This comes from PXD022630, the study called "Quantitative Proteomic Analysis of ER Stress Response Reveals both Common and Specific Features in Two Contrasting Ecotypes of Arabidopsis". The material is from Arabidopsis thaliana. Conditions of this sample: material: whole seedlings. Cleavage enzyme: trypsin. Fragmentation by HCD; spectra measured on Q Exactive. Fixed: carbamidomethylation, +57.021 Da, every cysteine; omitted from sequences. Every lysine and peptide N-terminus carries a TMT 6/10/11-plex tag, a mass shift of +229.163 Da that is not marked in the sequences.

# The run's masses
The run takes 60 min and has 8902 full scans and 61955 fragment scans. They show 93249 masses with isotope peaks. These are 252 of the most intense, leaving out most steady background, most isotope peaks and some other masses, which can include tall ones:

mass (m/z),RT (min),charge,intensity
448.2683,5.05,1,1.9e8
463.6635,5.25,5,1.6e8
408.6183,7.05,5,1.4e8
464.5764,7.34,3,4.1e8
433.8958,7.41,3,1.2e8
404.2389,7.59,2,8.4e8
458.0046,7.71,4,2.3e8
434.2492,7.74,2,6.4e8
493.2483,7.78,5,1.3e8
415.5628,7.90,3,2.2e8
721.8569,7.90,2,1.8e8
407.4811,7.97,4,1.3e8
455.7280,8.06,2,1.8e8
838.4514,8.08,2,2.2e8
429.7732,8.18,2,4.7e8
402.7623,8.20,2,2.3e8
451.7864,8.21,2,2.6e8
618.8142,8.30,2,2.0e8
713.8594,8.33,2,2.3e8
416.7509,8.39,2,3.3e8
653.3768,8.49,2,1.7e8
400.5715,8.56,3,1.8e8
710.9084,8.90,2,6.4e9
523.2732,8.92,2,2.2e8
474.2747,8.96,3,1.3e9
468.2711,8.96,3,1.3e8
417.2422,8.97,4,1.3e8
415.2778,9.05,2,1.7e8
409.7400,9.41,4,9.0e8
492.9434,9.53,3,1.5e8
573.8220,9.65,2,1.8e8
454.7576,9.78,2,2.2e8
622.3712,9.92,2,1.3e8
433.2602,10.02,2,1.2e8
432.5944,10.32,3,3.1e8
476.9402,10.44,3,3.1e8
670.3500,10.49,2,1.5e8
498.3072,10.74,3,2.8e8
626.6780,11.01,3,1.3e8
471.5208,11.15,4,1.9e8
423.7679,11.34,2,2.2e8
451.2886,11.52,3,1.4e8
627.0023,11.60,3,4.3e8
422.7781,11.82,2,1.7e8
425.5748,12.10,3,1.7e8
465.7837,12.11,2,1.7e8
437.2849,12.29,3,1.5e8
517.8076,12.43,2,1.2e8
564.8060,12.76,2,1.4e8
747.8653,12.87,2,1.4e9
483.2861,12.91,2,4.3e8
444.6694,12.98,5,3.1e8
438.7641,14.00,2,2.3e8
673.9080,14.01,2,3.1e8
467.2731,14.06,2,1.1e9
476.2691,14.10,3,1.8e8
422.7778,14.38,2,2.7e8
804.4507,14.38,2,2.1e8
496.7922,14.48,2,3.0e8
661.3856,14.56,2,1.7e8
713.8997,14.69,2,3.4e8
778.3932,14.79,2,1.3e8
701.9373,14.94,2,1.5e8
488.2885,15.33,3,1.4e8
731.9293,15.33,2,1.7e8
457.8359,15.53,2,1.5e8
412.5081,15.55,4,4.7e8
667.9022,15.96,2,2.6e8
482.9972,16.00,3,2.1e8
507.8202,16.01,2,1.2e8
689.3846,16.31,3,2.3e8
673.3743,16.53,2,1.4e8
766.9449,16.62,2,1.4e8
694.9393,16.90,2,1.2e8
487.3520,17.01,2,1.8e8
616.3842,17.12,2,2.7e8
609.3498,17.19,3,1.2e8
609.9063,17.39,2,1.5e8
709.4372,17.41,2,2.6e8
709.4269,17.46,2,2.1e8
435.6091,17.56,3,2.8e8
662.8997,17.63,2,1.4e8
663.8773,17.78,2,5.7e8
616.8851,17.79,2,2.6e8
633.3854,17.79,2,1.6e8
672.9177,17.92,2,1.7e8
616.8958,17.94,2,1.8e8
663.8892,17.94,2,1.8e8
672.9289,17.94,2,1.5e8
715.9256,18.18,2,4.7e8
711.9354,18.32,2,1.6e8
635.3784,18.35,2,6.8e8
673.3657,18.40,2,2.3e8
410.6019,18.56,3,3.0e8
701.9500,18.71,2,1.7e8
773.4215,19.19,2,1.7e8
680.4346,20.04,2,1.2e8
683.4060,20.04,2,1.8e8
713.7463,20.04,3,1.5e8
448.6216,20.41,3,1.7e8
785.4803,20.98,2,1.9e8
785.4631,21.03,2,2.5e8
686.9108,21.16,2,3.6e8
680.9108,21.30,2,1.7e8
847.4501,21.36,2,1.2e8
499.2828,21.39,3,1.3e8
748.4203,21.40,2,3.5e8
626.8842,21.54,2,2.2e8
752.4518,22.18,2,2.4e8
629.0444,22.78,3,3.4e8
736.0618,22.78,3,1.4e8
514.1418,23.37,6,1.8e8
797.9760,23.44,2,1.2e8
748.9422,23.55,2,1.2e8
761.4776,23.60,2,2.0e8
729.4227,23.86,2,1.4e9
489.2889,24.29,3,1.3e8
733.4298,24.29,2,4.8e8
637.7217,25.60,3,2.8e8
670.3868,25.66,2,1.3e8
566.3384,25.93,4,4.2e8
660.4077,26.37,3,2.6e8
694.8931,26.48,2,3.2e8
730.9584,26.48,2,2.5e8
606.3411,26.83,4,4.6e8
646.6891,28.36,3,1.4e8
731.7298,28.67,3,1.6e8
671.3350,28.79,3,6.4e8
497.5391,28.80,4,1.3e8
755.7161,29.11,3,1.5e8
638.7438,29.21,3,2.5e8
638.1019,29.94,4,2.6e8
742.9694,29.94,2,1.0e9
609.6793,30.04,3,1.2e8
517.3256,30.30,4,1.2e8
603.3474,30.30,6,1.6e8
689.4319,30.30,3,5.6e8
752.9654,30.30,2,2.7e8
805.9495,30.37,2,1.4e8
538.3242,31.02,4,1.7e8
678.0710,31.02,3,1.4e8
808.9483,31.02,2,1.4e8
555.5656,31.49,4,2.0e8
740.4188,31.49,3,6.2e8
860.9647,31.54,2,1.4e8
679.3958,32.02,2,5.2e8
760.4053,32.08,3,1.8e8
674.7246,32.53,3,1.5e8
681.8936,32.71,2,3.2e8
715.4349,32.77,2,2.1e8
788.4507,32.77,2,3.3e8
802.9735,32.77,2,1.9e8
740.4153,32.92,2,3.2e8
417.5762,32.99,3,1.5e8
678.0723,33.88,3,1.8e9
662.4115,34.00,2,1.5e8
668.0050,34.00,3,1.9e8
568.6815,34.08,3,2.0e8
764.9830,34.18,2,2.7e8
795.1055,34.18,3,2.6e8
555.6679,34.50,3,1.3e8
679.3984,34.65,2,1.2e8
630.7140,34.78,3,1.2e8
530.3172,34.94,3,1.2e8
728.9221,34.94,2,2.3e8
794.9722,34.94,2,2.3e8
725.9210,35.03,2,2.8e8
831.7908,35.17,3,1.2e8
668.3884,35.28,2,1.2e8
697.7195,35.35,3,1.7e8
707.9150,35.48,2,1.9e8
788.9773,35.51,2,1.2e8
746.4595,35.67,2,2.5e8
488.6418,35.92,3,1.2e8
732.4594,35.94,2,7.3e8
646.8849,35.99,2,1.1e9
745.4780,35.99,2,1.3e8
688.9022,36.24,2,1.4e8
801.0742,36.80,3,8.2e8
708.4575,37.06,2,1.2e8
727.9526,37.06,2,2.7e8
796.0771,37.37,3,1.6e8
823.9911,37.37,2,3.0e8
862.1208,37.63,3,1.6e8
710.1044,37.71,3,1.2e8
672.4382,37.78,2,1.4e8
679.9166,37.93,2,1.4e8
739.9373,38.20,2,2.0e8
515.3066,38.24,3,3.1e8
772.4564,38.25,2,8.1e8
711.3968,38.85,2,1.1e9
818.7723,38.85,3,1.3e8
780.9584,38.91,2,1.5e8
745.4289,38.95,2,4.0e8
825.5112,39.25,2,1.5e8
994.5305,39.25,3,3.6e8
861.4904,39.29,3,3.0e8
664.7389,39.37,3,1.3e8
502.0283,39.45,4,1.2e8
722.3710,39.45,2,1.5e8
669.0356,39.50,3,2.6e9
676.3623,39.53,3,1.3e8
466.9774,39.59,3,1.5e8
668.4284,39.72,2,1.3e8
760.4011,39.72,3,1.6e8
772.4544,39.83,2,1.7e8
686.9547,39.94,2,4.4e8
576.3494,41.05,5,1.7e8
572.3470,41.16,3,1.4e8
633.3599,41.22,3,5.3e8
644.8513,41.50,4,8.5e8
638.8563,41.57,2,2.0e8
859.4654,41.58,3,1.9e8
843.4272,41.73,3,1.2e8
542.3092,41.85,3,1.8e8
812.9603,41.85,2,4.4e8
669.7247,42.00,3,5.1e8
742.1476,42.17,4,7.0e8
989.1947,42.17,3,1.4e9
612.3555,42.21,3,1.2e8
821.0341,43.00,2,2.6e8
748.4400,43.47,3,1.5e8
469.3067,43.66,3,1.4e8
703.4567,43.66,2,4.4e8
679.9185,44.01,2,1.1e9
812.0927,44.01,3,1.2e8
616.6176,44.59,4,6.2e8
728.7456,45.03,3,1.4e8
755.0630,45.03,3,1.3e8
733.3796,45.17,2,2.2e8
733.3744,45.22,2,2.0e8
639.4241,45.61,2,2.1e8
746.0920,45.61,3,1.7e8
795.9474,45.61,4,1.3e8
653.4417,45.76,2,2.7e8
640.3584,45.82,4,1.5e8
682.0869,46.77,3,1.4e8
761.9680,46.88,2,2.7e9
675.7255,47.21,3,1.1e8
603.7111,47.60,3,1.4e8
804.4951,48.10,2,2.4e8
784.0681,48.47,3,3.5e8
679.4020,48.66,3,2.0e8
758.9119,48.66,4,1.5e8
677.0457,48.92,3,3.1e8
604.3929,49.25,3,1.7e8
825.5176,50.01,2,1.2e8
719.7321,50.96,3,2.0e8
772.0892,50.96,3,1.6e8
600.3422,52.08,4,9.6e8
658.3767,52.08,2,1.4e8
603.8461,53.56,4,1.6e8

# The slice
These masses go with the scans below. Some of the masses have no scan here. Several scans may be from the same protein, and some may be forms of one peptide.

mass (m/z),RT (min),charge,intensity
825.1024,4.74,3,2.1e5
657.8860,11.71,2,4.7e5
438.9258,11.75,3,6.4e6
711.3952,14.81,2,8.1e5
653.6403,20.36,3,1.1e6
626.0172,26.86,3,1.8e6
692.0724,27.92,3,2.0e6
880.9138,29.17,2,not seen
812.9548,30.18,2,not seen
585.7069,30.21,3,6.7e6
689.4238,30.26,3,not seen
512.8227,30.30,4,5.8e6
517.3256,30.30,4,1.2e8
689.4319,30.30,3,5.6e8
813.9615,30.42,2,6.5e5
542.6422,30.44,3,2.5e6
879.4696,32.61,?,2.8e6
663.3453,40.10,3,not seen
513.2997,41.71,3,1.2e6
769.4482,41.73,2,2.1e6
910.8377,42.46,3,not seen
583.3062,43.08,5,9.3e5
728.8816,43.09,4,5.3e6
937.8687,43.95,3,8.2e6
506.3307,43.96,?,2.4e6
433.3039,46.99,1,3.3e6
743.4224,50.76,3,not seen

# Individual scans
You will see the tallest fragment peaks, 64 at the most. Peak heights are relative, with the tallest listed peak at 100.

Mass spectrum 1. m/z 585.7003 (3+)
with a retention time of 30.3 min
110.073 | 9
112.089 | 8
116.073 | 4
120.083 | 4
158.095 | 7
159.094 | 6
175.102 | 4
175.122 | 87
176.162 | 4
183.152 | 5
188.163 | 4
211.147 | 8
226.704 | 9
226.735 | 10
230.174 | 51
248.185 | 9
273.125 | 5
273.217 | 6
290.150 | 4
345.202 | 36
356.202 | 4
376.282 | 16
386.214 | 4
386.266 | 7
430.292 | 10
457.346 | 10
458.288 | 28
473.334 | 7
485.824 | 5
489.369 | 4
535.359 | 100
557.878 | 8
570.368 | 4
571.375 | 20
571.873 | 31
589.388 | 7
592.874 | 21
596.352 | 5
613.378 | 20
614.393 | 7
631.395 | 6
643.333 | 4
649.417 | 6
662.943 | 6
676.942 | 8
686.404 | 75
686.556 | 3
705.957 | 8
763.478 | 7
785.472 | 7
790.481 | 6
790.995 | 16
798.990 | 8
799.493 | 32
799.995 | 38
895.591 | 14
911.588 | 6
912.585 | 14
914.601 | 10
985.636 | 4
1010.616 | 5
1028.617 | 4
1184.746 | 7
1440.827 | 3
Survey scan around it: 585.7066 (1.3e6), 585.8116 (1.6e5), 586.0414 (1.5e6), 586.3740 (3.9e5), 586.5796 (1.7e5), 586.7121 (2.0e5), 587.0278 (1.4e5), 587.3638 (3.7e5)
Labelled peaks: 175.12 is y1 +R, 290.15 is y2 +D, 613.38 is y5 +PLI, 485.82 is y6²⁺ +K, 535.36 is y7²⁺ +V, 1184.75 is y8 +N[Deamidated], 592.87 is y8²⁺, 649.42 is y9²⁺ +I, 705.96 is y10²⁺ +I, 345.20 is b1 +D, 458.29 is b2 +I, 571.38 is b3 +I, 686.40 is b4 +N[Deamidated], 785.47 is b5 +V, 571.87 is b6²⁺ +K, 676.94 is b8²⁺ +PL, 791.00 is b10²⁺ +ID, 158.10 is y1-NH3, 273.13 is y2-NH3, 386.21 is y3-NH3, 596.35 is y5-NH3, 430.29 is a2, 183.15 is internal PL-CO, 211.15 is internal PL, 457.35 is internal VK, 112.09 is immonium R-NH3, 230.17 is whole tag
Ranked matches:
- DIIN[Deamidated]VKPLIDR, 90%
Protein: Oxygen-evolving enhancer protein 3-1, chloroplastic (PSBQ1, Q9XFT3)

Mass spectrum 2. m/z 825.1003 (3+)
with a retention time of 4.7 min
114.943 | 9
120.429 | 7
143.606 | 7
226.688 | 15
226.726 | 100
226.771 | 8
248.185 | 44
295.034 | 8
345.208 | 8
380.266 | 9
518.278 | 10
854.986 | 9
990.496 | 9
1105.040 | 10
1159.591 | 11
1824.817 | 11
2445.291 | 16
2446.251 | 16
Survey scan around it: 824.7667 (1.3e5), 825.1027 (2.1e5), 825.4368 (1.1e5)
Labelled peaks: nothing assigned
Ranked matches: unknown

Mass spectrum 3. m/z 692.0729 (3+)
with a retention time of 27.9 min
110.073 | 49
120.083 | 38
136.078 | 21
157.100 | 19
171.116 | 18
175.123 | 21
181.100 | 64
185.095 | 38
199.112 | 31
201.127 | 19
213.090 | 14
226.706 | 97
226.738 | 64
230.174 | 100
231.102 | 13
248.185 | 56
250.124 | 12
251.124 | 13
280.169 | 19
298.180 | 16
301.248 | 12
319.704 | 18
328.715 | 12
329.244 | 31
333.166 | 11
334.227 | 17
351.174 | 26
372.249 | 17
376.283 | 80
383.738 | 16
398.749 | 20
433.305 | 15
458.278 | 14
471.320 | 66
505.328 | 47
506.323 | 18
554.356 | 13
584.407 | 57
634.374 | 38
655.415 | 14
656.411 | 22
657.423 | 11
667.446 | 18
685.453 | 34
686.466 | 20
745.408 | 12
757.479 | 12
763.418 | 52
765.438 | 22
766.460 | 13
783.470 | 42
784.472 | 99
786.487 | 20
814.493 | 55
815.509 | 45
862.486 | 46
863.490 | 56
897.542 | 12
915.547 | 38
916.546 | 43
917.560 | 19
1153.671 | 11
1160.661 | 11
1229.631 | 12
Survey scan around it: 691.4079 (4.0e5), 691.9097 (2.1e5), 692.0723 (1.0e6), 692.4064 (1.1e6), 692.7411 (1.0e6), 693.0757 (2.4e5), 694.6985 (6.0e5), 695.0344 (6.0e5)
Labelled peaks: 376.28 is y1 +K, 505.33 is y2 +E, 634.37 is y3 +E, 763.42 is y4 +E, 862.49 is y5 +V, 372.25 is b2 +AA, 471.32 is b3 +V, 584.41 is b4 +I, 685.45 is b5 +T, 814.49 is b6 +E, 915.55 is b7 +T, 745.41 is y4-H2O, 667.45 is b5-H2O, 897.54 is b7-H2O, 280.17 is internal PTV-H2O, 298.18 is internal PTV, 230.17 is whole tag, 506.32 is y2 isotope, 686.47 is b5 isotope, 815.51 is b6 isotope, 916.55 is b7 isotope, 917.56 is b7 2nd isotope
Ranked matches:
- AAVITETPTVVEEEK, 99%
Protein: Cytosolic calcium-binding protein 3 (CCaP3, Q9LX34)

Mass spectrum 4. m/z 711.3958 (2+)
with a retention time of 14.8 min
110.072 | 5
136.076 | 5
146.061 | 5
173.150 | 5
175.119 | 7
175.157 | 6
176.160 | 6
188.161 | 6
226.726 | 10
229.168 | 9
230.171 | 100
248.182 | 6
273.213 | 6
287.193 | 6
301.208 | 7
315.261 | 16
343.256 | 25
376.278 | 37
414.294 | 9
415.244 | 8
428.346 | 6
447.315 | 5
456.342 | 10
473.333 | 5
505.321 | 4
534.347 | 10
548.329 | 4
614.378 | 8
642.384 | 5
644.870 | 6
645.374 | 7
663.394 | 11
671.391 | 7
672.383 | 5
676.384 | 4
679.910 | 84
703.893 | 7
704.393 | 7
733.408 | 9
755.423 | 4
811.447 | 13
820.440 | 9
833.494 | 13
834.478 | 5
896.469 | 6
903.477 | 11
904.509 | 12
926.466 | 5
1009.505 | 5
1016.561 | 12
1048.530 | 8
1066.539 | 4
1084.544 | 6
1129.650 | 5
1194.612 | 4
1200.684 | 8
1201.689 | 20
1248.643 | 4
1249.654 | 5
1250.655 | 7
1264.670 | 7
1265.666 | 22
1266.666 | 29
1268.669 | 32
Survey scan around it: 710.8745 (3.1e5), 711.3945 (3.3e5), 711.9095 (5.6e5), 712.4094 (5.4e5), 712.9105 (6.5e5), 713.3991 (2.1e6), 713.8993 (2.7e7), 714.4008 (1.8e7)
Labelled peaks: 376.28 is y1 +K, 301.21 is b1 +A, 414.29 is b2 +L, 273.21 is a1, 230.17 is whole tag
Ranked matches:
- ALMEGEEGK, 90%
Protein: UDP-glycosyltransferase 72B2 (UGT72B2, Q8W4C2)

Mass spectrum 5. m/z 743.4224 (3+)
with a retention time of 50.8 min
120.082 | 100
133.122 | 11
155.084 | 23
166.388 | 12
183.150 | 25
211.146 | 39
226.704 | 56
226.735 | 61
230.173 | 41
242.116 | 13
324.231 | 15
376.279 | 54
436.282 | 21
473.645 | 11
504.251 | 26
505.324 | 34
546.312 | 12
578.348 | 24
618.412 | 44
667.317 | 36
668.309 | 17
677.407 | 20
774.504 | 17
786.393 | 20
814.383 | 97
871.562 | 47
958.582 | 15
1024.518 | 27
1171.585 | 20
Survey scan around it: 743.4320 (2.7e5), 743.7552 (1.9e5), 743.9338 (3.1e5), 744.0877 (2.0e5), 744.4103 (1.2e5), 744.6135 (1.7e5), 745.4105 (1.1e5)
Labelled peaks: 376.28 is y1 +K, 505.32 is y2 +E, 618.41 is y3 +L, 774.50 is y5 +GV, 871.56 is y6 +P, 436.28 is y6²⁺, 958.58 is y7 +S, 504.25 is b2 +NC, 667.32 is b3 +Y, 814.38 is b4 +F, 1024.52 is b6 +PL, 1171.59 is b7 +F, 786.39 is a4, 155.08 is internal PG, 183.15 is internal PL-CO, 211.15 is internal PL, 242.12 is internal SPG, 120.08 is immonium F, 230.17 is whole tag, 668.31 is b3 isotope
Ranked matches:
- NCYFPLFVSPGVLEK, 99%
Protein: Proline--tRNA ligase, cytoplasmic (At3g62120, Q9M1R2)

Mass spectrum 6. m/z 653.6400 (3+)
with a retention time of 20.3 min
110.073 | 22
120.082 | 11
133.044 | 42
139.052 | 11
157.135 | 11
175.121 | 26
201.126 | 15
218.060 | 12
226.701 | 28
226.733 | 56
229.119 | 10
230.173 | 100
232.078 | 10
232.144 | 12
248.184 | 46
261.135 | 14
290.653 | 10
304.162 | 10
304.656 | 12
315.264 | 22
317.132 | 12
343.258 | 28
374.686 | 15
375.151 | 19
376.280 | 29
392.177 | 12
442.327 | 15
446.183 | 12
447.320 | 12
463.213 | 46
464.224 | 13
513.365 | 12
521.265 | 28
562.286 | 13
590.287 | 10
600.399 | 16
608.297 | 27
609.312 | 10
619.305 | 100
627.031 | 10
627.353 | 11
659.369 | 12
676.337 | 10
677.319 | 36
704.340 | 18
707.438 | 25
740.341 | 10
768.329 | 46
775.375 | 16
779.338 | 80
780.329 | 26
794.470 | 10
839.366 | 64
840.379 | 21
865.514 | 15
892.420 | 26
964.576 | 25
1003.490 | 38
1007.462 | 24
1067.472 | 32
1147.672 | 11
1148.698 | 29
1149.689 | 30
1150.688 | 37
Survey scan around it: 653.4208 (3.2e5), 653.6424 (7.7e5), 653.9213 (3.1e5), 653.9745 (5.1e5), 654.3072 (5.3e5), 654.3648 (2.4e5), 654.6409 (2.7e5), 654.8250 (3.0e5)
Labelled peaks: 175.12 is y1 +R, 232.14 is y2 +G, 392.18 is y3 +C, 463.21 is y4 +A, 562.29 is y5 +V, 619.31 is y6 +G, 779.34 is y7 +C, 892.42 is y8 +L, 1007.46 is y9 +D, 521.27 is b3 +M[Oxidation]SG, 608.30 is b4 +S, 768.33 is b5 +C, 839.37 is b6 +A, 1067.47 is b8 +LD, 375.15 is y3-NH3, 446.18 is y4-NH3, 590.29 is b4-H2O, 704.34 is b5-CH4SO, 775.38 is b6-CH4SO, 1003.49 is b8-CH4SO, 740.34 is a5, 317.13 is internal CGV, 133.04 is immonium C(cam), 230.17 is whole tag, 464.22 is y4 isotope, 780.33 is y7 isotope, 840.38 is b6 isotope
Ranked matches:
- M[Oxidation]SGSCALDLCGVACGR, 99%
Protein: Inositol-phosphate phosphatase (VTC4, Q9M8S8)
Apparently also in the isolation window: IVASPYAK (2+, m/z 653.92): 376.28 is y1, 442.33 is b2, 447.32 is y2, 513.37 is b3, 600.40 is b4, 707.44 is y4, 794.47 is y5, 865.51 is y6, 964.58 is y7

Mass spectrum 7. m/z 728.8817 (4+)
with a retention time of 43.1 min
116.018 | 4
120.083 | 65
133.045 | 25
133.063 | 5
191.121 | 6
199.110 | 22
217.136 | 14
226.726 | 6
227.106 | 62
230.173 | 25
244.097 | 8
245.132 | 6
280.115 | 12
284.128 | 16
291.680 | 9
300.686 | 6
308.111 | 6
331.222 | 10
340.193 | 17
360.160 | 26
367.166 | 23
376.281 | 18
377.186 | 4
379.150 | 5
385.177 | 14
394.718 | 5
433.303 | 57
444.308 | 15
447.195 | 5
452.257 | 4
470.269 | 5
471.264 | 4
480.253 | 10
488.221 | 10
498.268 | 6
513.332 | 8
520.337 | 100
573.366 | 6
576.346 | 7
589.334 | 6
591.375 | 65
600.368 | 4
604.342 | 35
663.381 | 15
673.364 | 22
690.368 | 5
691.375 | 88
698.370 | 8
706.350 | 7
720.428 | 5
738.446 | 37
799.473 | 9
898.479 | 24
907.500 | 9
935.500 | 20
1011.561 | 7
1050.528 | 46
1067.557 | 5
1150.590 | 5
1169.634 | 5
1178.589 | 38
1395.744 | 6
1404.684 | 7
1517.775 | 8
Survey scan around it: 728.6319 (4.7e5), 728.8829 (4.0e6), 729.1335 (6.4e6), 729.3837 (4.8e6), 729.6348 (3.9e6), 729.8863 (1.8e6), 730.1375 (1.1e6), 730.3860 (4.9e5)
Labelled peaks: 376.28 is y1 +K, 433.30 is y2 +G, 520.34 is y3 +S, 591.38 is y4 +A, 738.45 is y5 +F, 898.48 is y6 +C, 1011.56 is y7 +L, 1169.63 is y9 +GT, 1395.74 is y11 +PE, 698.37 is y11²⁺, 331.22 is b1 +T, 444.31 is b2 +L, 604.34 is b3 +C, 691.38 is b4 +S, 935.50 is b6 +PF, 1050.53 is b7 +D, 1178.59 is b8 +Q, 1404.68 is b10 +PE, 1517.78 is b11 +L, 573.37 is y4-H2O, 720.43 is y5-H2O, 673.36 is b4-H2O, 576.35 is a3, 663.38 is a4, 907.50 is a6, 1150.59 is a8, 199.11 is internal PE-CO, 217.14 is internal PF-CO, 227.11 is internal PE, 244.10 is internal DQ, 245.13 is internal PF, 280.12 is internal CF-CO, 284.13 is internal PEG, 308.11 is internal CF, 340.19 is internal PEL, 360.16 is internal PFD, 379.15 is internal CFA, 385.18 is internal PEGT, 447.20 is internal SPFD, 488.22 is internal PFDQ, 498.27 is internal PEGTL, 120.08 is immonium F, 133.05 is immonium C(cam), 230.17 is whole tag
Ranked matches:
- TLCSPFDQPELPEGTLCFASGK, 99%
Protein: Proline--tRNA ligase, cytoplasmic (At3g62120, Q9M1R2)

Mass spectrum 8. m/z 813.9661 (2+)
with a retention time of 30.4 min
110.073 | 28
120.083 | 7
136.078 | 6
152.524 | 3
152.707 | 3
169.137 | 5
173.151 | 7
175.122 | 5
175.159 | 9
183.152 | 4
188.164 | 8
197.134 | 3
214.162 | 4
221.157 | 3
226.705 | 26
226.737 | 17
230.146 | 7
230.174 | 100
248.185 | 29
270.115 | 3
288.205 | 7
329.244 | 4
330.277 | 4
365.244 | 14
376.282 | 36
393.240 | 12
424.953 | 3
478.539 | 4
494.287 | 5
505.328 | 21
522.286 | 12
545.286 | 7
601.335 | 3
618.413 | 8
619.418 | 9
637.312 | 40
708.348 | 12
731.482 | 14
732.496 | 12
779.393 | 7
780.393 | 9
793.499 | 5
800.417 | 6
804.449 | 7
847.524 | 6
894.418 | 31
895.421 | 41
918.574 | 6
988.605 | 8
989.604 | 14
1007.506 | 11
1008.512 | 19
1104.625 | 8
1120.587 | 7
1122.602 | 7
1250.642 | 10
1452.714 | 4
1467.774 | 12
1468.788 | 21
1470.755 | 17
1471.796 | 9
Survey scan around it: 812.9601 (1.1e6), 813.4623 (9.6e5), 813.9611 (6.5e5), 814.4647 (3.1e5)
Labelled peaks: 376.28 is y1 +K, 505.33 is y2 +E, 618.41 is y3 +L, 988.61 is y7, 393.24 is b1 +Y, 522.29 is b2 +E, 637.31 is b3 +D, 708.35 is b4 +A, 779.39 is b5 +A, 894.42 is b6 +D, 1007.51 is b7 +L, 1120.59 is b8 +L, 365.24 is a1, 494.29 is a2, 804.45 is prec-NH3²⁺, 136.08 is immonium Y, 230.17 is whole tag, 619.42 is y3 isotope, 780.39 is b5 isotope, 895.42 is b6 isotope, 989.60 is y7 isotope, 1008.51 is b7 isotope
Ranked matches:
- YEDAADLLEK with an M+2 precursor, 99%
Protein: Alpha-soluble NSF attachment protein 2 (ASNAP2, Q9SPE6) (or a close relative)

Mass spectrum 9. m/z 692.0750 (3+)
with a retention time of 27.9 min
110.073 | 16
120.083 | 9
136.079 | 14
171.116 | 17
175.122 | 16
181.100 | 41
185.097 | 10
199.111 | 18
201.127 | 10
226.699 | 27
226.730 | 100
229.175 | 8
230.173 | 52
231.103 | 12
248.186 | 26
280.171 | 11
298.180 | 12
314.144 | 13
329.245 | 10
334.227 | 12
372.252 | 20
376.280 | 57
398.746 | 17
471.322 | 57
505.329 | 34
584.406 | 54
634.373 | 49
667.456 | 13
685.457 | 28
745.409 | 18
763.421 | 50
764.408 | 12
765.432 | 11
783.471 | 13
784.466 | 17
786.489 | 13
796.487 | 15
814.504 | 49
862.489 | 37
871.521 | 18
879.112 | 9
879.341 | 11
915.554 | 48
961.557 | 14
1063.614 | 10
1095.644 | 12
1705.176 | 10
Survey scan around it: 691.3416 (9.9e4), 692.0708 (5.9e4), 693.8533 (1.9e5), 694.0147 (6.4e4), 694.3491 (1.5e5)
Same precursor as scan 3 and at about the same time. Shared peaks include that scan's b5, b6, b7, y1, y2, y3, y4 and y5.
Labelled peaks: 376.28 is y1 +K, 505.33 is y2 +E, 634.37 is y3 +E, 763.42 is y4 +E, 862.49 is y5 +V, 961.56 is y6 +V, 372.25 is b2 +AA, 471.32 is b3 +V, 584.41 is b4 +I, 685.46 is b5 +T, 814.50 is b6 +E, 915.55 is b7 +T, 745.41 is y4-H2O, 796.49 is b6-H2O, 1095.64 is b9-H2O, 171.12 is internal AV, 181.10 is internal TP-H2O, 199.11 is internal TP, 201.13 is internal TV, 231.10 is internal TE, 280.17 is internal PTV-H2O, 298.18 is internal PTV, 230.17 is whole tag
Ranked matches:
- AAVITETPTVVEEEK, 99%
Protein: Cytosolic calcium-binding protein 3 (CCaP3, Q9LX34)

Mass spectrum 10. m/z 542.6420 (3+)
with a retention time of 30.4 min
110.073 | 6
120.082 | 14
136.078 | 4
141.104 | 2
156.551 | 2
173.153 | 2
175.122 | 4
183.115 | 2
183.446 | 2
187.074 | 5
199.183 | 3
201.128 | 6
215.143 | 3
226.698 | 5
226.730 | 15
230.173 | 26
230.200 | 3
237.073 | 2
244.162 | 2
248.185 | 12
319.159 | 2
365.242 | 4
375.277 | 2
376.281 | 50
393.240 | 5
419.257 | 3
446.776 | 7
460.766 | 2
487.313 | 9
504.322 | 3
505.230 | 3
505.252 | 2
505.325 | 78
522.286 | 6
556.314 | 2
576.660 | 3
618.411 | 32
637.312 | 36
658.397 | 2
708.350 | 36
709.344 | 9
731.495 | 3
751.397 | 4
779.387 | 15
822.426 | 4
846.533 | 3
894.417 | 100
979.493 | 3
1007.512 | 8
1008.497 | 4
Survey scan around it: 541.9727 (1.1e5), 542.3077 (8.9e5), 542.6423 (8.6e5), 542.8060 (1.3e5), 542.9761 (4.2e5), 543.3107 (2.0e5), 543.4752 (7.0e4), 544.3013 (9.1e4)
Labelled peaks: 376.28 is y1 +K, 505.33 is y2 +E, 618.41 is y3 +L, 731.50 is y4 +L, 846.53 is y5 +D, 393.24 is b1 +Y, 522.29 is b2 +E, 637.31 is b3 +D, 708.35 is b4 +A, 779.39 is b5 +A, 894.42 is b6 +D, 1007.51 is b7 +L, 487.31 is y2-H2O, 244.16 is y2-H2O²⁺, 365.24 is a1, 751.40 is a5, 187.07 is internal DA, 136.08 is immonium Y, 230.17 is whole tag, 709.34 is b4 isotope
Ranked matches:
- YEDAADLLEK with an M+1 precursor, 99%
Protein: Alpha-soluble NSF attachment protein 2 (ASNAP2, Q9SPE6) (or a close relative)

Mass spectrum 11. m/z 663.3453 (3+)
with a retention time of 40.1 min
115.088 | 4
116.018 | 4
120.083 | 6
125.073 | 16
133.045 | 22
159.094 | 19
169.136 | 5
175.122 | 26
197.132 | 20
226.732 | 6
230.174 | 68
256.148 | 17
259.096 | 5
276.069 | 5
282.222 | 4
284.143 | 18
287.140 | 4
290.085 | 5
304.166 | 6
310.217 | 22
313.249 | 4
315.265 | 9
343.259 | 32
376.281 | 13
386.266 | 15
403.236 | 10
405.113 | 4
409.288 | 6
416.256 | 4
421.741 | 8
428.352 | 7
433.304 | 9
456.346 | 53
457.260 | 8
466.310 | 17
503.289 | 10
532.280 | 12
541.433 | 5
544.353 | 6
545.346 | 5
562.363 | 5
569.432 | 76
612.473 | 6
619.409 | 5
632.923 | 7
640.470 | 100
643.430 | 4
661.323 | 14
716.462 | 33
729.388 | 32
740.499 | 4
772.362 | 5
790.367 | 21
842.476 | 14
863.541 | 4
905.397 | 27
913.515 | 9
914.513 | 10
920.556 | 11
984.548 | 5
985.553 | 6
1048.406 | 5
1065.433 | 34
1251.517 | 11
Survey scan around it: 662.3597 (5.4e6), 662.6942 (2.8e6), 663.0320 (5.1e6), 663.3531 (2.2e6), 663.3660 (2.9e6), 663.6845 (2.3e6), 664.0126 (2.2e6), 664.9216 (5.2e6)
Labelled peaks: 175.12 is y1 +R, 304.17 is y2 +E, 403.24 is y3 +V, 532.28 is y4 +E, 661.32 is y5 +E, 790.37 is y6 +E, 905.40 is y7 +D, 1065.43 is y8 +C, 1251.52 is y9 +W, 343.26 is b1 +L, 456.35 is b2 +I, 569.43 is b3 +L, 640.47 is b4 +A, 287.14 is y2-NH3, 772.36 is y6-H2O, 1048.41 is y8-NH3, 315.27 is a1, 428.35 is a2, 541.43 is a3, 612.47 is a4, 256.15 is internal PW-CO, 259.10 is internal EE, 276.07 is internal CD, 284.14 is internal PW, 405.11 is internal CDE, 133.05 is immonium C(cam), 159.09 is immonium W, 230.17 is whole tag
Ranked matches:
- LILAPWCDEEEVER, 99%
Protein: Proline--tRNA ligase, cytoplasmic (At3g62120, Q9M1R2)

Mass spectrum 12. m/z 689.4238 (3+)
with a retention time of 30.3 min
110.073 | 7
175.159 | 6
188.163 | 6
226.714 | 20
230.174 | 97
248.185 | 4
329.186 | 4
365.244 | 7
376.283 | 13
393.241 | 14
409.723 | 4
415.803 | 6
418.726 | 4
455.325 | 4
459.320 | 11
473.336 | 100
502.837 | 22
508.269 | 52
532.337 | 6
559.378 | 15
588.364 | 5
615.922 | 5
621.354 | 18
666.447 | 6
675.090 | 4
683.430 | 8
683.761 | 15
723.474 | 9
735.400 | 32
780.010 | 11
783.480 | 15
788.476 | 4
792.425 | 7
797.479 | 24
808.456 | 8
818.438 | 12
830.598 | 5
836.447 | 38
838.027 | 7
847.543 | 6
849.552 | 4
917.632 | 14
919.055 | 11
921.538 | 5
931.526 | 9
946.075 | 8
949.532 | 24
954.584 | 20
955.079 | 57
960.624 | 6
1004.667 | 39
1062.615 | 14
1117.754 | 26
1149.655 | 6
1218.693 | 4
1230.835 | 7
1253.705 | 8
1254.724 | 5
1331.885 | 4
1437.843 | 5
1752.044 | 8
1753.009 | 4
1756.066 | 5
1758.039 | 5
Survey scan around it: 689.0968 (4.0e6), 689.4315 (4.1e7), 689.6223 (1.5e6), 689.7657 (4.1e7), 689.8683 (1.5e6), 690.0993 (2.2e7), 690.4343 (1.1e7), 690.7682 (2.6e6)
Labelled peaks: 376.28 is y1 +K, 473.34 is y2 +P, 830.60 is y3 +K, 415.80 is y3²⁺, 917.63 is y4 +S, 459.32 is y4²⁺, 1004.67 is y5 +S, 502.84 is y5²⁺, 1117.75 is y6 +I, 559.38 is y6²⁺, 1230.84 is y7 +I, 615.92 is y7²⁺, 1331.89 is y8 +T, 666.45 is y8²⁺, 723.47 is y9²⁺ +N, 780.01 is y10²⁺ +L, 393.24 is b1 +Y, 508.27 is b2 +D, 621.35 is b3 +L, 735.40 is b4 +N, 836.45 is b5 +T, 949.53 is b6 +I, 1062.62 is b7 +I, 1149.66 is b8 +S, 797.48 is b10²⁺ +SK, 455.33 is y2-H2O, 818.44 is b5-H2O, 931.53 is b6-H2O, 788.48 is b10-H2O²⁺, 365.24 is a1, 808.46 is a5, 921.54 is a6, 683.43 is prec-H2O³⁺, 683.76 is prec-NH3³⁺, 329.19 is internal LNT, 532.34 is internal SSK, 230.17 is whole tag
Ranked matches:
- YDLNTIISSKPK, 99%
Protein: Oxygen-evolving enhancer protein 3-1, chloroplastic (PSBQ1, Q9XFT3)

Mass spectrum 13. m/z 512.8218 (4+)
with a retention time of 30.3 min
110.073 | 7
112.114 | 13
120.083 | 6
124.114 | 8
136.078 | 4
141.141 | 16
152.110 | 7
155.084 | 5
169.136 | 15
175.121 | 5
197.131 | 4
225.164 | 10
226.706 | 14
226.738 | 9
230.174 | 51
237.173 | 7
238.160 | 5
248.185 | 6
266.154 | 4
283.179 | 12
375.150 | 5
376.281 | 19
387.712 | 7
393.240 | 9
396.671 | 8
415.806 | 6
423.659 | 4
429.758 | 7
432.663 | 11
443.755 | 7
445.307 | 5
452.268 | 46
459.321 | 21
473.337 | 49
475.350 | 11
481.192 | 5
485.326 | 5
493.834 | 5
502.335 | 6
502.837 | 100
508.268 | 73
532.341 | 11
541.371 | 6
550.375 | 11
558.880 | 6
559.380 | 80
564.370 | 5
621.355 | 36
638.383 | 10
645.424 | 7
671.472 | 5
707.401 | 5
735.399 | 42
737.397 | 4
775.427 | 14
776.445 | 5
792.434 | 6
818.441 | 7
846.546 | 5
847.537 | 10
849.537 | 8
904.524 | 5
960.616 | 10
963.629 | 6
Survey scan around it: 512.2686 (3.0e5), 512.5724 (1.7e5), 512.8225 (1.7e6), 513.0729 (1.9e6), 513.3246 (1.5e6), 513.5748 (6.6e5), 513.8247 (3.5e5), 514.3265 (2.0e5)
Compared with scan 12, this peptide measures about 17.99 Da lighter. Recurring here: that scan's b3, b4, y1, y2, y3²⁺, y4²⁺, y5²⁺ and y6²⁺. Moved by the same mass: that scan's b5 to 818.44.
Labelled peaks: 376.28 is y1 +K, 473.34 is y2 +P, 237.17 is y2²⁺, 415.81 is y3²⁺ +K, 459.32 is y4²⁺ +S, 502.84 is y5²⁺ +S, 559.38 is y6²⁺ +I, 393.24 is b1 +Y, 508.27 is b2 +D, 621.36 is b3 +L, 735.40 is b4 +N, 818.44 is b5 +T[Dehydrated], 493.83 is y5-H2O²⁺, 550.38 is y6-H2O²⁺, 707.40 is a4, 169.14 is internal T[Dehydrated]I-CO, 197.13 is internal T[Dehydrated]I, 445.31 is internal SK, 532.34 is internal SSK, 645.42 is internal ISSK, 136.08 is immonium Y, 230.17 is whole tag
Ranked matches:
- YDLNT[Dehydrated]IISSKPK, 80%
- YDLNTIIS[Dehydrated]SKPK, 5%
These differ only in where the modification sits.
Protein: Oxygen-evolving enhancer protein 3-1, chloroplastic (PSBQ1, Q9XFT3)

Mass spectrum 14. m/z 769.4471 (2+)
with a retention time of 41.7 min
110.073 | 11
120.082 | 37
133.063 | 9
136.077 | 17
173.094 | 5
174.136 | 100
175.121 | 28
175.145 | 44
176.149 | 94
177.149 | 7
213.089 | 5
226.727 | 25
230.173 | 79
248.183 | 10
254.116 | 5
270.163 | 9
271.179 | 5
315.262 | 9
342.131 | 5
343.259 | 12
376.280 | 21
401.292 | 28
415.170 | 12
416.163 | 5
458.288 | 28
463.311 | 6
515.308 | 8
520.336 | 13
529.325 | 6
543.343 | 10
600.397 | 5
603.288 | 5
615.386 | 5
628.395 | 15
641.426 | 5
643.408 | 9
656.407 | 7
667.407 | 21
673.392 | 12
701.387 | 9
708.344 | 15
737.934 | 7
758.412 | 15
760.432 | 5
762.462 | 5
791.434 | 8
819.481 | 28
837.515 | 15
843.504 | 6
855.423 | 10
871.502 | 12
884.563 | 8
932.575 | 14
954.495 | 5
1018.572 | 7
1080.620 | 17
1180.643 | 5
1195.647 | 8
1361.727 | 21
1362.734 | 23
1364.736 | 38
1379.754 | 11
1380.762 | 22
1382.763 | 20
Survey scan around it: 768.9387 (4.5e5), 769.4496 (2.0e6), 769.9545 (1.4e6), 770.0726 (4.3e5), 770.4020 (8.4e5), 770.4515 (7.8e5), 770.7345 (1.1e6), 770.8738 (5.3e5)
Labelled peaks: 376.28 is y1 +K, 463.31 is y2 +S, 520.34 is y3 +G, 667.41 is y4 +F, 837.52 is y6 +GI, 1080.62 is y8 +GW, 1195.65 is y9 +N[Deamidated], 343.26 is b1 +L, 458.29 is b2 +N[Deamidated], 515.31 is b3 +G, 701.39 is b4 +W, 758.41 is b5 +G, 871.50 is b6 +I, 1018.57 is b7 +F, 315.26 is a1, 673.39 is a4, 843.50 is a6, 416.16 is internal N[Deamidated]GWG, 120.08 is immonium F, 230.17 is whole tag
Ranked matches:
- LN[Deamidated]GWGIFGSK, 90%
Protein: Alpha-soluble NSF attachment protein 2 (ASNAP2, Q9SPE6)

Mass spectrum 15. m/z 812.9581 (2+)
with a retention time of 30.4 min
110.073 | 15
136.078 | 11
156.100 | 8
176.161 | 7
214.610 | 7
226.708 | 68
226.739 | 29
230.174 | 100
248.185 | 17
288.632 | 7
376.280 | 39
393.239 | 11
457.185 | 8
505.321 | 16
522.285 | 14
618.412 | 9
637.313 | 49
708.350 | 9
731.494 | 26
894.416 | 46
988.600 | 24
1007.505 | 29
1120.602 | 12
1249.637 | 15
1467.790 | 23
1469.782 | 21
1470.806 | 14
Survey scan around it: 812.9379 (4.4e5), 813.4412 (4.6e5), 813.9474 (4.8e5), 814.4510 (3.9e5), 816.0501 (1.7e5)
Labelled peaks: 376.28 is y1 +K, 505.32 is y2 +E, 618.41 is y3 +L, 731.49 is y4 +L, 988.60 is y7 +AAD, 393.24 is b1 +Y, 522.29 is b2 +E, 637.31 is b3 +D, 708.35 is b4 +A, 894.42 is b6 +AD, 1007.51 is b7 +L, 1120.60 is b8 +L, 1249.64 is b9 +E, 136.08 is immonium Y, 230.17 is whole tag
Ranked matches:
- YEDAADLLEK, 99%
Protein: Alpha-soluble NSF attachment protein 2 (ASNAP2, Q9SPE6) (or a close relative)

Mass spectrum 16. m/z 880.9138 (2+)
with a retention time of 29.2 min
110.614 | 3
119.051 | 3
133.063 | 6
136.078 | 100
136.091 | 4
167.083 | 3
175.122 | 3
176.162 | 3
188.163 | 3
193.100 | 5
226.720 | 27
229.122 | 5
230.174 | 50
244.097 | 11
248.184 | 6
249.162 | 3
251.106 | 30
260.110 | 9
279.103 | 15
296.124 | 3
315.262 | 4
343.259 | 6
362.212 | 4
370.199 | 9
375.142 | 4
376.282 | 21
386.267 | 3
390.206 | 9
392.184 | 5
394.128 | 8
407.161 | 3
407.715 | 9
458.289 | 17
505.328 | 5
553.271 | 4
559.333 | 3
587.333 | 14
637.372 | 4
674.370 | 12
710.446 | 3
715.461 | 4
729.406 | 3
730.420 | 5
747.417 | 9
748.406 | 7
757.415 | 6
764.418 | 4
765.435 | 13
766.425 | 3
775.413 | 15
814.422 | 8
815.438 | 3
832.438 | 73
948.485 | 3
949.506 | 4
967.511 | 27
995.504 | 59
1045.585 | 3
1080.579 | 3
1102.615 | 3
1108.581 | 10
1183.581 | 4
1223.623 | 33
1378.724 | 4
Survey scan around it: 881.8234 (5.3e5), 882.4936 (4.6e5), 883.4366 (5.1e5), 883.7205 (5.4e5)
Labelled peaks: nothing assigned
Ranked matches: no peptide assigned

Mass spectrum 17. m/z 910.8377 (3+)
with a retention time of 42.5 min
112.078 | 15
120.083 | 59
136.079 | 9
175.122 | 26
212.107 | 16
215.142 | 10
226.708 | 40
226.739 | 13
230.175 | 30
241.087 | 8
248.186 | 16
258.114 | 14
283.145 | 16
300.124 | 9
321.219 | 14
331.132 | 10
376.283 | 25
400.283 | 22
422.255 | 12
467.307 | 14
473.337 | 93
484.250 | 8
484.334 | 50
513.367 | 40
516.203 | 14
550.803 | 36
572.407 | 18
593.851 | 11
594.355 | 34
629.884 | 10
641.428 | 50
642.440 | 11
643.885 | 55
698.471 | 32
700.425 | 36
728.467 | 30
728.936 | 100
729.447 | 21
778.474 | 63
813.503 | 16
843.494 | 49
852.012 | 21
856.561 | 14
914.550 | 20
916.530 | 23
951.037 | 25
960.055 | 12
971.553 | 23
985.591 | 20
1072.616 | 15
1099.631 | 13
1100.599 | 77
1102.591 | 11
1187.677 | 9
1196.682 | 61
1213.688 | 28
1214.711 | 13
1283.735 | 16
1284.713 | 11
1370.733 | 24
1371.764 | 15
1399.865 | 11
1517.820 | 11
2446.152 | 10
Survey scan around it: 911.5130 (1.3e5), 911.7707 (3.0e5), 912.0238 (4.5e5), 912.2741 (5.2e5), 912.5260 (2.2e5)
Labelled peaks: 175.12 is y1 +R, 484.33 is y4 +PLV, 698.47 is y6 +TI, 813.50 is y7 +D, 914.55 is y8 +T, 985.59 is y9 +A, 1099.63 is y10 +N, 1196.68 is y11 +P, 1283.74 is y12 +S, 1517.82 is y14 +FS, 400.28 is b2 +GL, 513.37 is b3 +I, 641.43 is b4 +Q, 728.47 is b5 +S, 843.49 is b6 +D, 971.55 is b7 +Q, 1100.60 is b8 +E, 1213.69 is b9 +L, 467.31 is y4-NH3, 1072.62 is a8, 212.11 is internal PN, 215.14 is internal TI, 258.11 is internal QE, 283.15 is internal PNA, 331.13 is internal QSD, 120.08 is immonium F, 230.18 is whole tag, 642.44 is b4 isotope, 1214.71 is b9 isotope
Ranked matches:
- GLIQSDQELFSSPNATDTIPLVR, 99%
Protein: Peroxidase 34 (PER34, Q9SMU8) (or a close relative)

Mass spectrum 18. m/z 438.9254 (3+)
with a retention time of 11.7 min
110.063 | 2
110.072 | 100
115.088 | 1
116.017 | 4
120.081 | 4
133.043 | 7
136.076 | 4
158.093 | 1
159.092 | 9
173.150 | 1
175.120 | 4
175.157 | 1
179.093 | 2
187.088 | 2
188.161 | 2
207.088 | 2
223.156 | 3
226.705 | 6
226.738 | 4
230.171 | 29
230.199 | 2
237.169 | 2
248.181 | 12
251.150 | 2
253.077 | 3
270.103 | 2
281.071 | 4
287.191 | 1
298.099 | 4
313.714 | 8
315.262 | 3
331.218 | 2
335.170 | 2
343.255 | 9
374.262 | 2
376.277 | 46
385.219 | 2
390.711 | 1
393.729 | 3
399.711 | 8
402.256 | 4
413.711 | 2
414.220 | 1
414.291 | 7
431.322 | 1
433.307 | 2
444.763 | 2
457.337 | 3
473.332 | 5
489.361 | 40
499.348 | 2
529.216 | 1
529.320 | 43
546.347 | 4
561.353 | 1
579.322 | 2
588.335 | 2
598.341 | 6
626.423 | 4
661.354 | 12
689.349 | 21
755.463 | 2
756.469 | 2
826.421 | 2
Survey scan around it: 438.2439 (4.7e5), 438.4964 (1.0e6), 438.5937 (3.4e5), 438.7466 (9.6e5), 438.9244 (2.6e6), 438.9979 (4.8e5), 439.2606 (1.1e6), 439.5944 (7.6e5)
Labelled peaks: 376.28 is y1 +K, 489.36 is y2 +L, 626.42 is y3 +H, 313.71 is y3²⁺, 393.73 is y4²⁺ +C, 343.26 is b1 +L, 414.29 is b2 +A, 529.32 is b3 +D, 689.35 is b4 +C, 413.71 is b5²⁺ +H, 385.22 is y4-NH3²⁺, 315.26 is a1, 661.35 is a4, 223.16 is internal HL-CO, 251.15 is internal HL, 270.10 is internal CH-CO, 298.10 is internal CH, 110.07 is immonium H, 133.04 is immonium C(cam), 230.17 is whole tag, 414.22 is b5²⁺ isotope
Ranked matches:
- LADCHLK, 90%
Protein: Alpha-soluble NSF attachment protein 2 (ASNAP2, Q9SPE6) (or a close relative)

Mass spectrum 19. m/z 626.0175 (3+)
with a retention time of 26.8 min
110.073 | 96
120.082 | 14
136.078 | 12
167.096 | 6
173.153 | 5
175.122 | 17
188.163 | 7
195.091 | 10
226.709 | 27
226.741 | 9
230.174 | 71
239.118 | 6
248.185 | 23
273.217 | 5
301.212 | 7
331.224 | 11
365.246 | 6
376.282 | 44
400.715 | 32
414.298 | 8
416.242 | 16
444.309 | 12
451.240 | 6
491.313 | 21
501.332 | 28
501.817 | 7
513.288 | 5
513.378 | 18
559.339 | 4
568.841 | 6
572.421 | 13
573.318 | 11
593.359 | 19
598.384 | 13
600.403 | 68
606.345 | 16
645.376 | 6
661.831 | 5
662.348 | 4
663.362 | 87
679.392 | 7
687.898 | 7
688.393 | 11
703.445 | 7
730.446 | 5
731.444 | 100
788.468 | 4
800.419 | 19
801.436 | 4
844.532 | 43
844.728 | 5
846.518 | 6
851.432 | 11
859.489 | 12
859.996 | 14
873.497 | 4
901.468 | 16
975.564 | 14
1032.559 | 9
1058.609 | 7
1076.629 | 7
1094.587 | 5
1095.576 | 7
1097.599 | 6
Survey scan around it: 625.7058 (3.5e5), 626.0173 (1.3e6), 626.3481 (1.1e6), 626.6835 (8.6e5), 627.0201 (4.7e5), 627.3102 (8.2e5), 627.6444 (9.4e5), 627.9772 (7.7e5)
Labelled peaks: 376.28 is y1 +K, 491.31 is y2 +D, 606.35 is y3 +D, 663.36 is y4 +G, 800.42 is y5 +H, 400.72 is y5²⁺, 901.47 is y6 +T, 451.24 is y6²⁺, 331.22 is b1 +T, 444.31 is b2 +I, 501.33 is b3 +G, 600.40 is b4 +V, 731.44 is b5 +M, 844.53 is b6 +I, 975.56 is b7 +M, 1076.63 is b8 +T, 1058.61 is b8-H2O, 703.45 is a5, 167.10 is internal HG-CO, 195.09 is internal HG, 239.12 is internal TH, 110.07 is immonium H, 230.17 is whole tag
Ranked matches:
- TIGVMIMTHGDDK, 99%
Protein: Proline--tRNA ligase, cytoplasmic (At3g62120, Q9M1R2)

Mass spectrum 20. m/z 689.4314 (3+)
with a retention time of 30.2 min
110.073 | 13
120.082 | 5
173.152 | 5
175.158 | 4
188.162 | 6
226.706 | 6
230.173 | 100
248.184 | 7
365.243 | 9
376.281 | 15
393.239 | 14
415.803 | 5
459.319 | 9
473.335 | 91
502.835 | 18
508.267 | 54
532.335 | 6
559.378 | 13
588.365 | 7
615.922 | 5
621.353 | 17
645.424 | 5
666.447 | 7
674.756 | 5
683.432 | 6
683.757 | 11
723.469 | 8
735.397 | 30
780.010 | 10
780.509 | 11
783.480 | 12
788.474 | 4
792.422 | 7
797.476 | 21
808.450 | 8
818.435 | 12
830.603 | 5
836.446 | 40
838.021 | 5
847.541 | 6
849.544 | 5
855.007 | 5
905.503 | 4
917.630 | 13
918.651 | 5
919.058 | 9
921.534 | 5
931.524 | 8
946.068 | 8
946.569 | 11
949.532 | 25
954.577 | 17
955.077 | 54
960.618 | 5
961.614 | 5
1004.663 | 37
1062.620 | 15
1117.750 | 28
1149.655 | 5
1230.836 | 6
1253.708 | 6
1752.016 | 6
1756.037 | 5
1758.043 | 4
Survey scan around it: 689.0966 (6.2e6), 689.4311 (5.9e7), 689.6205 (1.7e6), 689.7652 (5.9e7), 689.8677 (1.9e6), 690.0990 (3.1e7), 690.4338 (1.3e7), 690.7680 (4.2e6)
Same precursor as scan 12 and at about the same time. Recurring here: that scan's y5²⁺, y6, y6²⁺, y7, y7²⁺, y8²⁺, y9²⁺ and y10²⁺.
Labelled peaks: 376.28 is y1 +K, 473.34 is y2 +P, 830.60 is y3 +K, 415.80 is y3²⁺, 917.63 is y4 +S, 459.32 is y4²⁺, 1004.66 is y5 +S, 502.84 is y5²⁺, 1117.75 is y6 +I, 559.38 is y6²⁺, 1230.84 is y7 +I, 615.92 is y7²⁺, 666.45 is y8²⁺ +T, 723.47 is y9²⁺ +N, 780.01 is y10²⁺ +L, 393.24 is b1 +Y, 508.27 is b2 +D, 621.35 is b3 +L, 735.40 is b4 +N, 836.45 is b5 +T, 949.53 is b6 +I, 1062.62 is b7 +I, 1149.66 is b8 +S, 797.48 is b10²⁺ +SK, 818.44 is b5-H2O, 931.52 is b6-H2O, 788.47 is b10-H2O²⁺, 365.24 is a1, 808.45 is a5, 921.53 is a6, 683.43 is prec-H2O³⁺, 683.76 is prec-NH3³⁺, 532.34 is internal SSK, 645.42 is internal ISSK, 230.17 is whole tag, 780.51 is y10²⁺ isotope
Ranked matches:
- YDLNTIISSKPK, 99%
Protein: Oxygen-evolving enhancer protein 3-1, chloroplastic (PSBQ1, Q9XFT3)

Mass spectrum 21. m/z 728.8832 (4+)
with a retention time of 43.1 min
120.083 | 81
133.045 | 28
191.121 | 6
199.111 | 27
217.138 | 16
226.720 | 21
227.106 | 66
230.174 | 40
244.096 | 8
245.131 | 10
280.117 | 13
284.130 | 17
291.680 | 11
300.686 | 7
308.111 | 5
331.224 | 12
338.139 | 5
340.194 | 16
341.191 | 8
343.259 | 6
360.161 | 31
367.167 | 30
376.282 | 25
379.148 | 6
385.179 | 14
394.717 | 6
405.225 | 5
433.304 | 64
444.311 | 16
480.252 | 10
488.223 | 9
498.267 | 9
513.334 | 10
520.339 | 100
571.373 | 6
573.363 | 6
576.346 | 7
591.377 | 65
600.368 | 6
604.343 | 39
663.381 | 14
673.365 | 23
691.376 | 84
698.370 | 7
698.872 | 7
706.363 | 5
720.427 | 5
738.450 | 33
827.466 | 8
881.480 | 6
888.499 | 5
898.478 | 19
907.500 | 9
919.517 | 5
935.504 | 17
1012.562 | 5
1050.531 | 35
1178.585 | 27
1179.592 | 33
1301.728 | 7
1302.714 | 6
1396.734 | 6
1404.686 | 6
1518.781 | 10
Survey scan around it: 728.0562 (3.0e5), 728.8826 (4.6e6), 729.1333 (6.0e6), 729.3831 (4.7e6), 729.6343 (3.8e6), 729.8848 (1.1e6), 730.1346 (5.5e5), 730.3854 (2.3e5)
Same precursor as scan 7 and at about the same time. The peaks in common include that scan's b10, y1, y2, y3, y4, y5, y6 and y11²⁺.
Labelled peaks: 376.28 is y1 +K, 433.30 is y2 +G, 520.34 is y3 +S, 591.38 is y4 +A, 738.45 is y5 +F, 898.48 is y6 +C, 698.37 is y11²⁺, 331.22 is b1 +T, 444.31 is b2 +L, 604.34 is b3 +C, 691.38 is b4 +S, 935.50 is b6 +PF, 1050.53 is b7 +D, 1178.59 is b8 +Q, 1404.69 is b10 +PE, 573.36 is y4-H2O, 673.37 is b4-H2O, 576.35 is a3, 663.38 is a4, 907.50 is a6, 199.11 is internal PE-CO, 217.14 is internal PF-CO, 227.11 is internal PE, 244.10 is internal DQ, 245.13 is internal PF, 280.12 is internal CF-CO, 284.13 is internal PEG, 308.11 is internal CF, 340.19 is internal PEL, 360.16 is internal PFD, 379.15 is internal CFA, 385.18 is internal PEGT, 488.22 is internal PFDQ, 498.27 is internal PEGTL, 120.08 is immonium F, 133.05 is immonium C(cam), 230.17 is whole tag, 341.19 is internal PEL isotope, 698.87 is y11²⁺ isotope, 1179.59 is b8 isotope
Ranked matches:
- TLCSPFDQPELPEGTLCFASGK, 99%
Protein: Proline--tRNA ligase, cytoplasmic (At3g62120, Q9M1R2)

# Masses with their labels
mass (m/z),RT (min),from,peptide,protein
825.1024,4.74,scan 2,no label,-
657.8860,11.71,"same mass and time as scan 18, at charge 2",LADCHLK,ASNAP2 (or a close relative)
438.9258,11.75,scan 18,LADCHLK,ASNAP2 (or a close relative)
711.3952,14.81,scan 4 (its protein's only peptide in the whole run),ALMEGEEGK,UGT72B2 (rests on one peptide)
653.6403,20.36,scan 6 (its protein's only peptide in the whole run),M[Oxidation]SGSCALDLCGVACGR,VTC4 (rests on one peptide)
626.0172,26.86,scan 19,TIGVMIMTHGDDK,At3g62120
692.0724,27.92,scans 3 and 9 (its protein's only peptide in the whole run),AAVITETPTVVEEEK,CCaP3 (rests on one peptide)
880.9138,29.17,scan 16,no label,-
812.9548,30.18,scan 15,YEDAADLLEK,ASNAP2 (or a close relative)
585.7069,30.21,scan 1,DIIN[Deamidated]VKPLIDR,PSBQ1
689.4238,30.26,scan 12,YDLNTIISSKPK,PSBQ1
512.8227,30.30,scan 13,YDLNT[Dehydrated]IISSKPK (site uncertain),PSBQ1
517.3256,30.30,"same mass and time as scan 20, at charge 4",YDLNTIISSKPK,PSBQ1
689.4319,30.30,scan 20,YDLNTIISSKPK,PSBQ1
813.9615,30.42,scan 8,YEDAADLLEK with an M+2 precursor,ASNAP2 (or a close relative)
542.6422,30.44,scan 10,YEDAADLLEK with an M+1 precursor,ASNAP2 (or a close relative)
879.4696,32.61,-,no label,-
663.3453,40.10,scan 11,LILAPWCDEEEVER,At3g62120
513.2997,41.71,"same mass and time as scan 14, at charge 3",LN[Deamidated]GWGIFGSK,ASNAP2
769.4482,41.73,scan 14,LN[Deamidated]GWGIFGSK,ASNAP2
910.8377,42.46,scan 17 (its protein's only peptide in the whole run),GLIQSDQELFSSPNATDTIPLVR,PER34 (or a close relative) (rests on one peptide)
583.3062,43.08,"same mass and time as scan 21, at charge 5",TLCSPFDQPELPEGTLCFASGK,At3g62120
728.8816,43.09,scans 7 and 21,TLCSPFDQPELPEGTLCFASGK,At3g62120
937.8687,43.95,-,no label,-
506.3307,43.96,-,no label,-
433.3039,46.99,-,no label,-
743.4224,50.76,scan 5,NCYFPLFVSPGVLEK,At3g62120

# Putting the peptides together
- Scans 1, 12, 13 and 20: 2 peptides of Oxygen-evolving enhancer protein 3-1, chloroplastic (PSBQ1, Q9XFT3). These scans cover residues 133-143 and 162-173 of its 224 residues.
- Scans 5, 7, 11, 19 and 21: 4 peptides of Proline--tRNA ligase, cytoplasmic (At3g62120, Q9M1R2). These scans cover residues 108-122, 310-322, 469-482 and 497-518 of its 530 residues.
- Scans 8, 10, 14, 15 and 18: 3 peptides of Alpha-soluble NSF attachment protein 2 (ASNAP2, Q9SPE6). These scans cover residues 19-38 and 59-65 of its 289 residues. 2 of the peptides could also come from a close relative.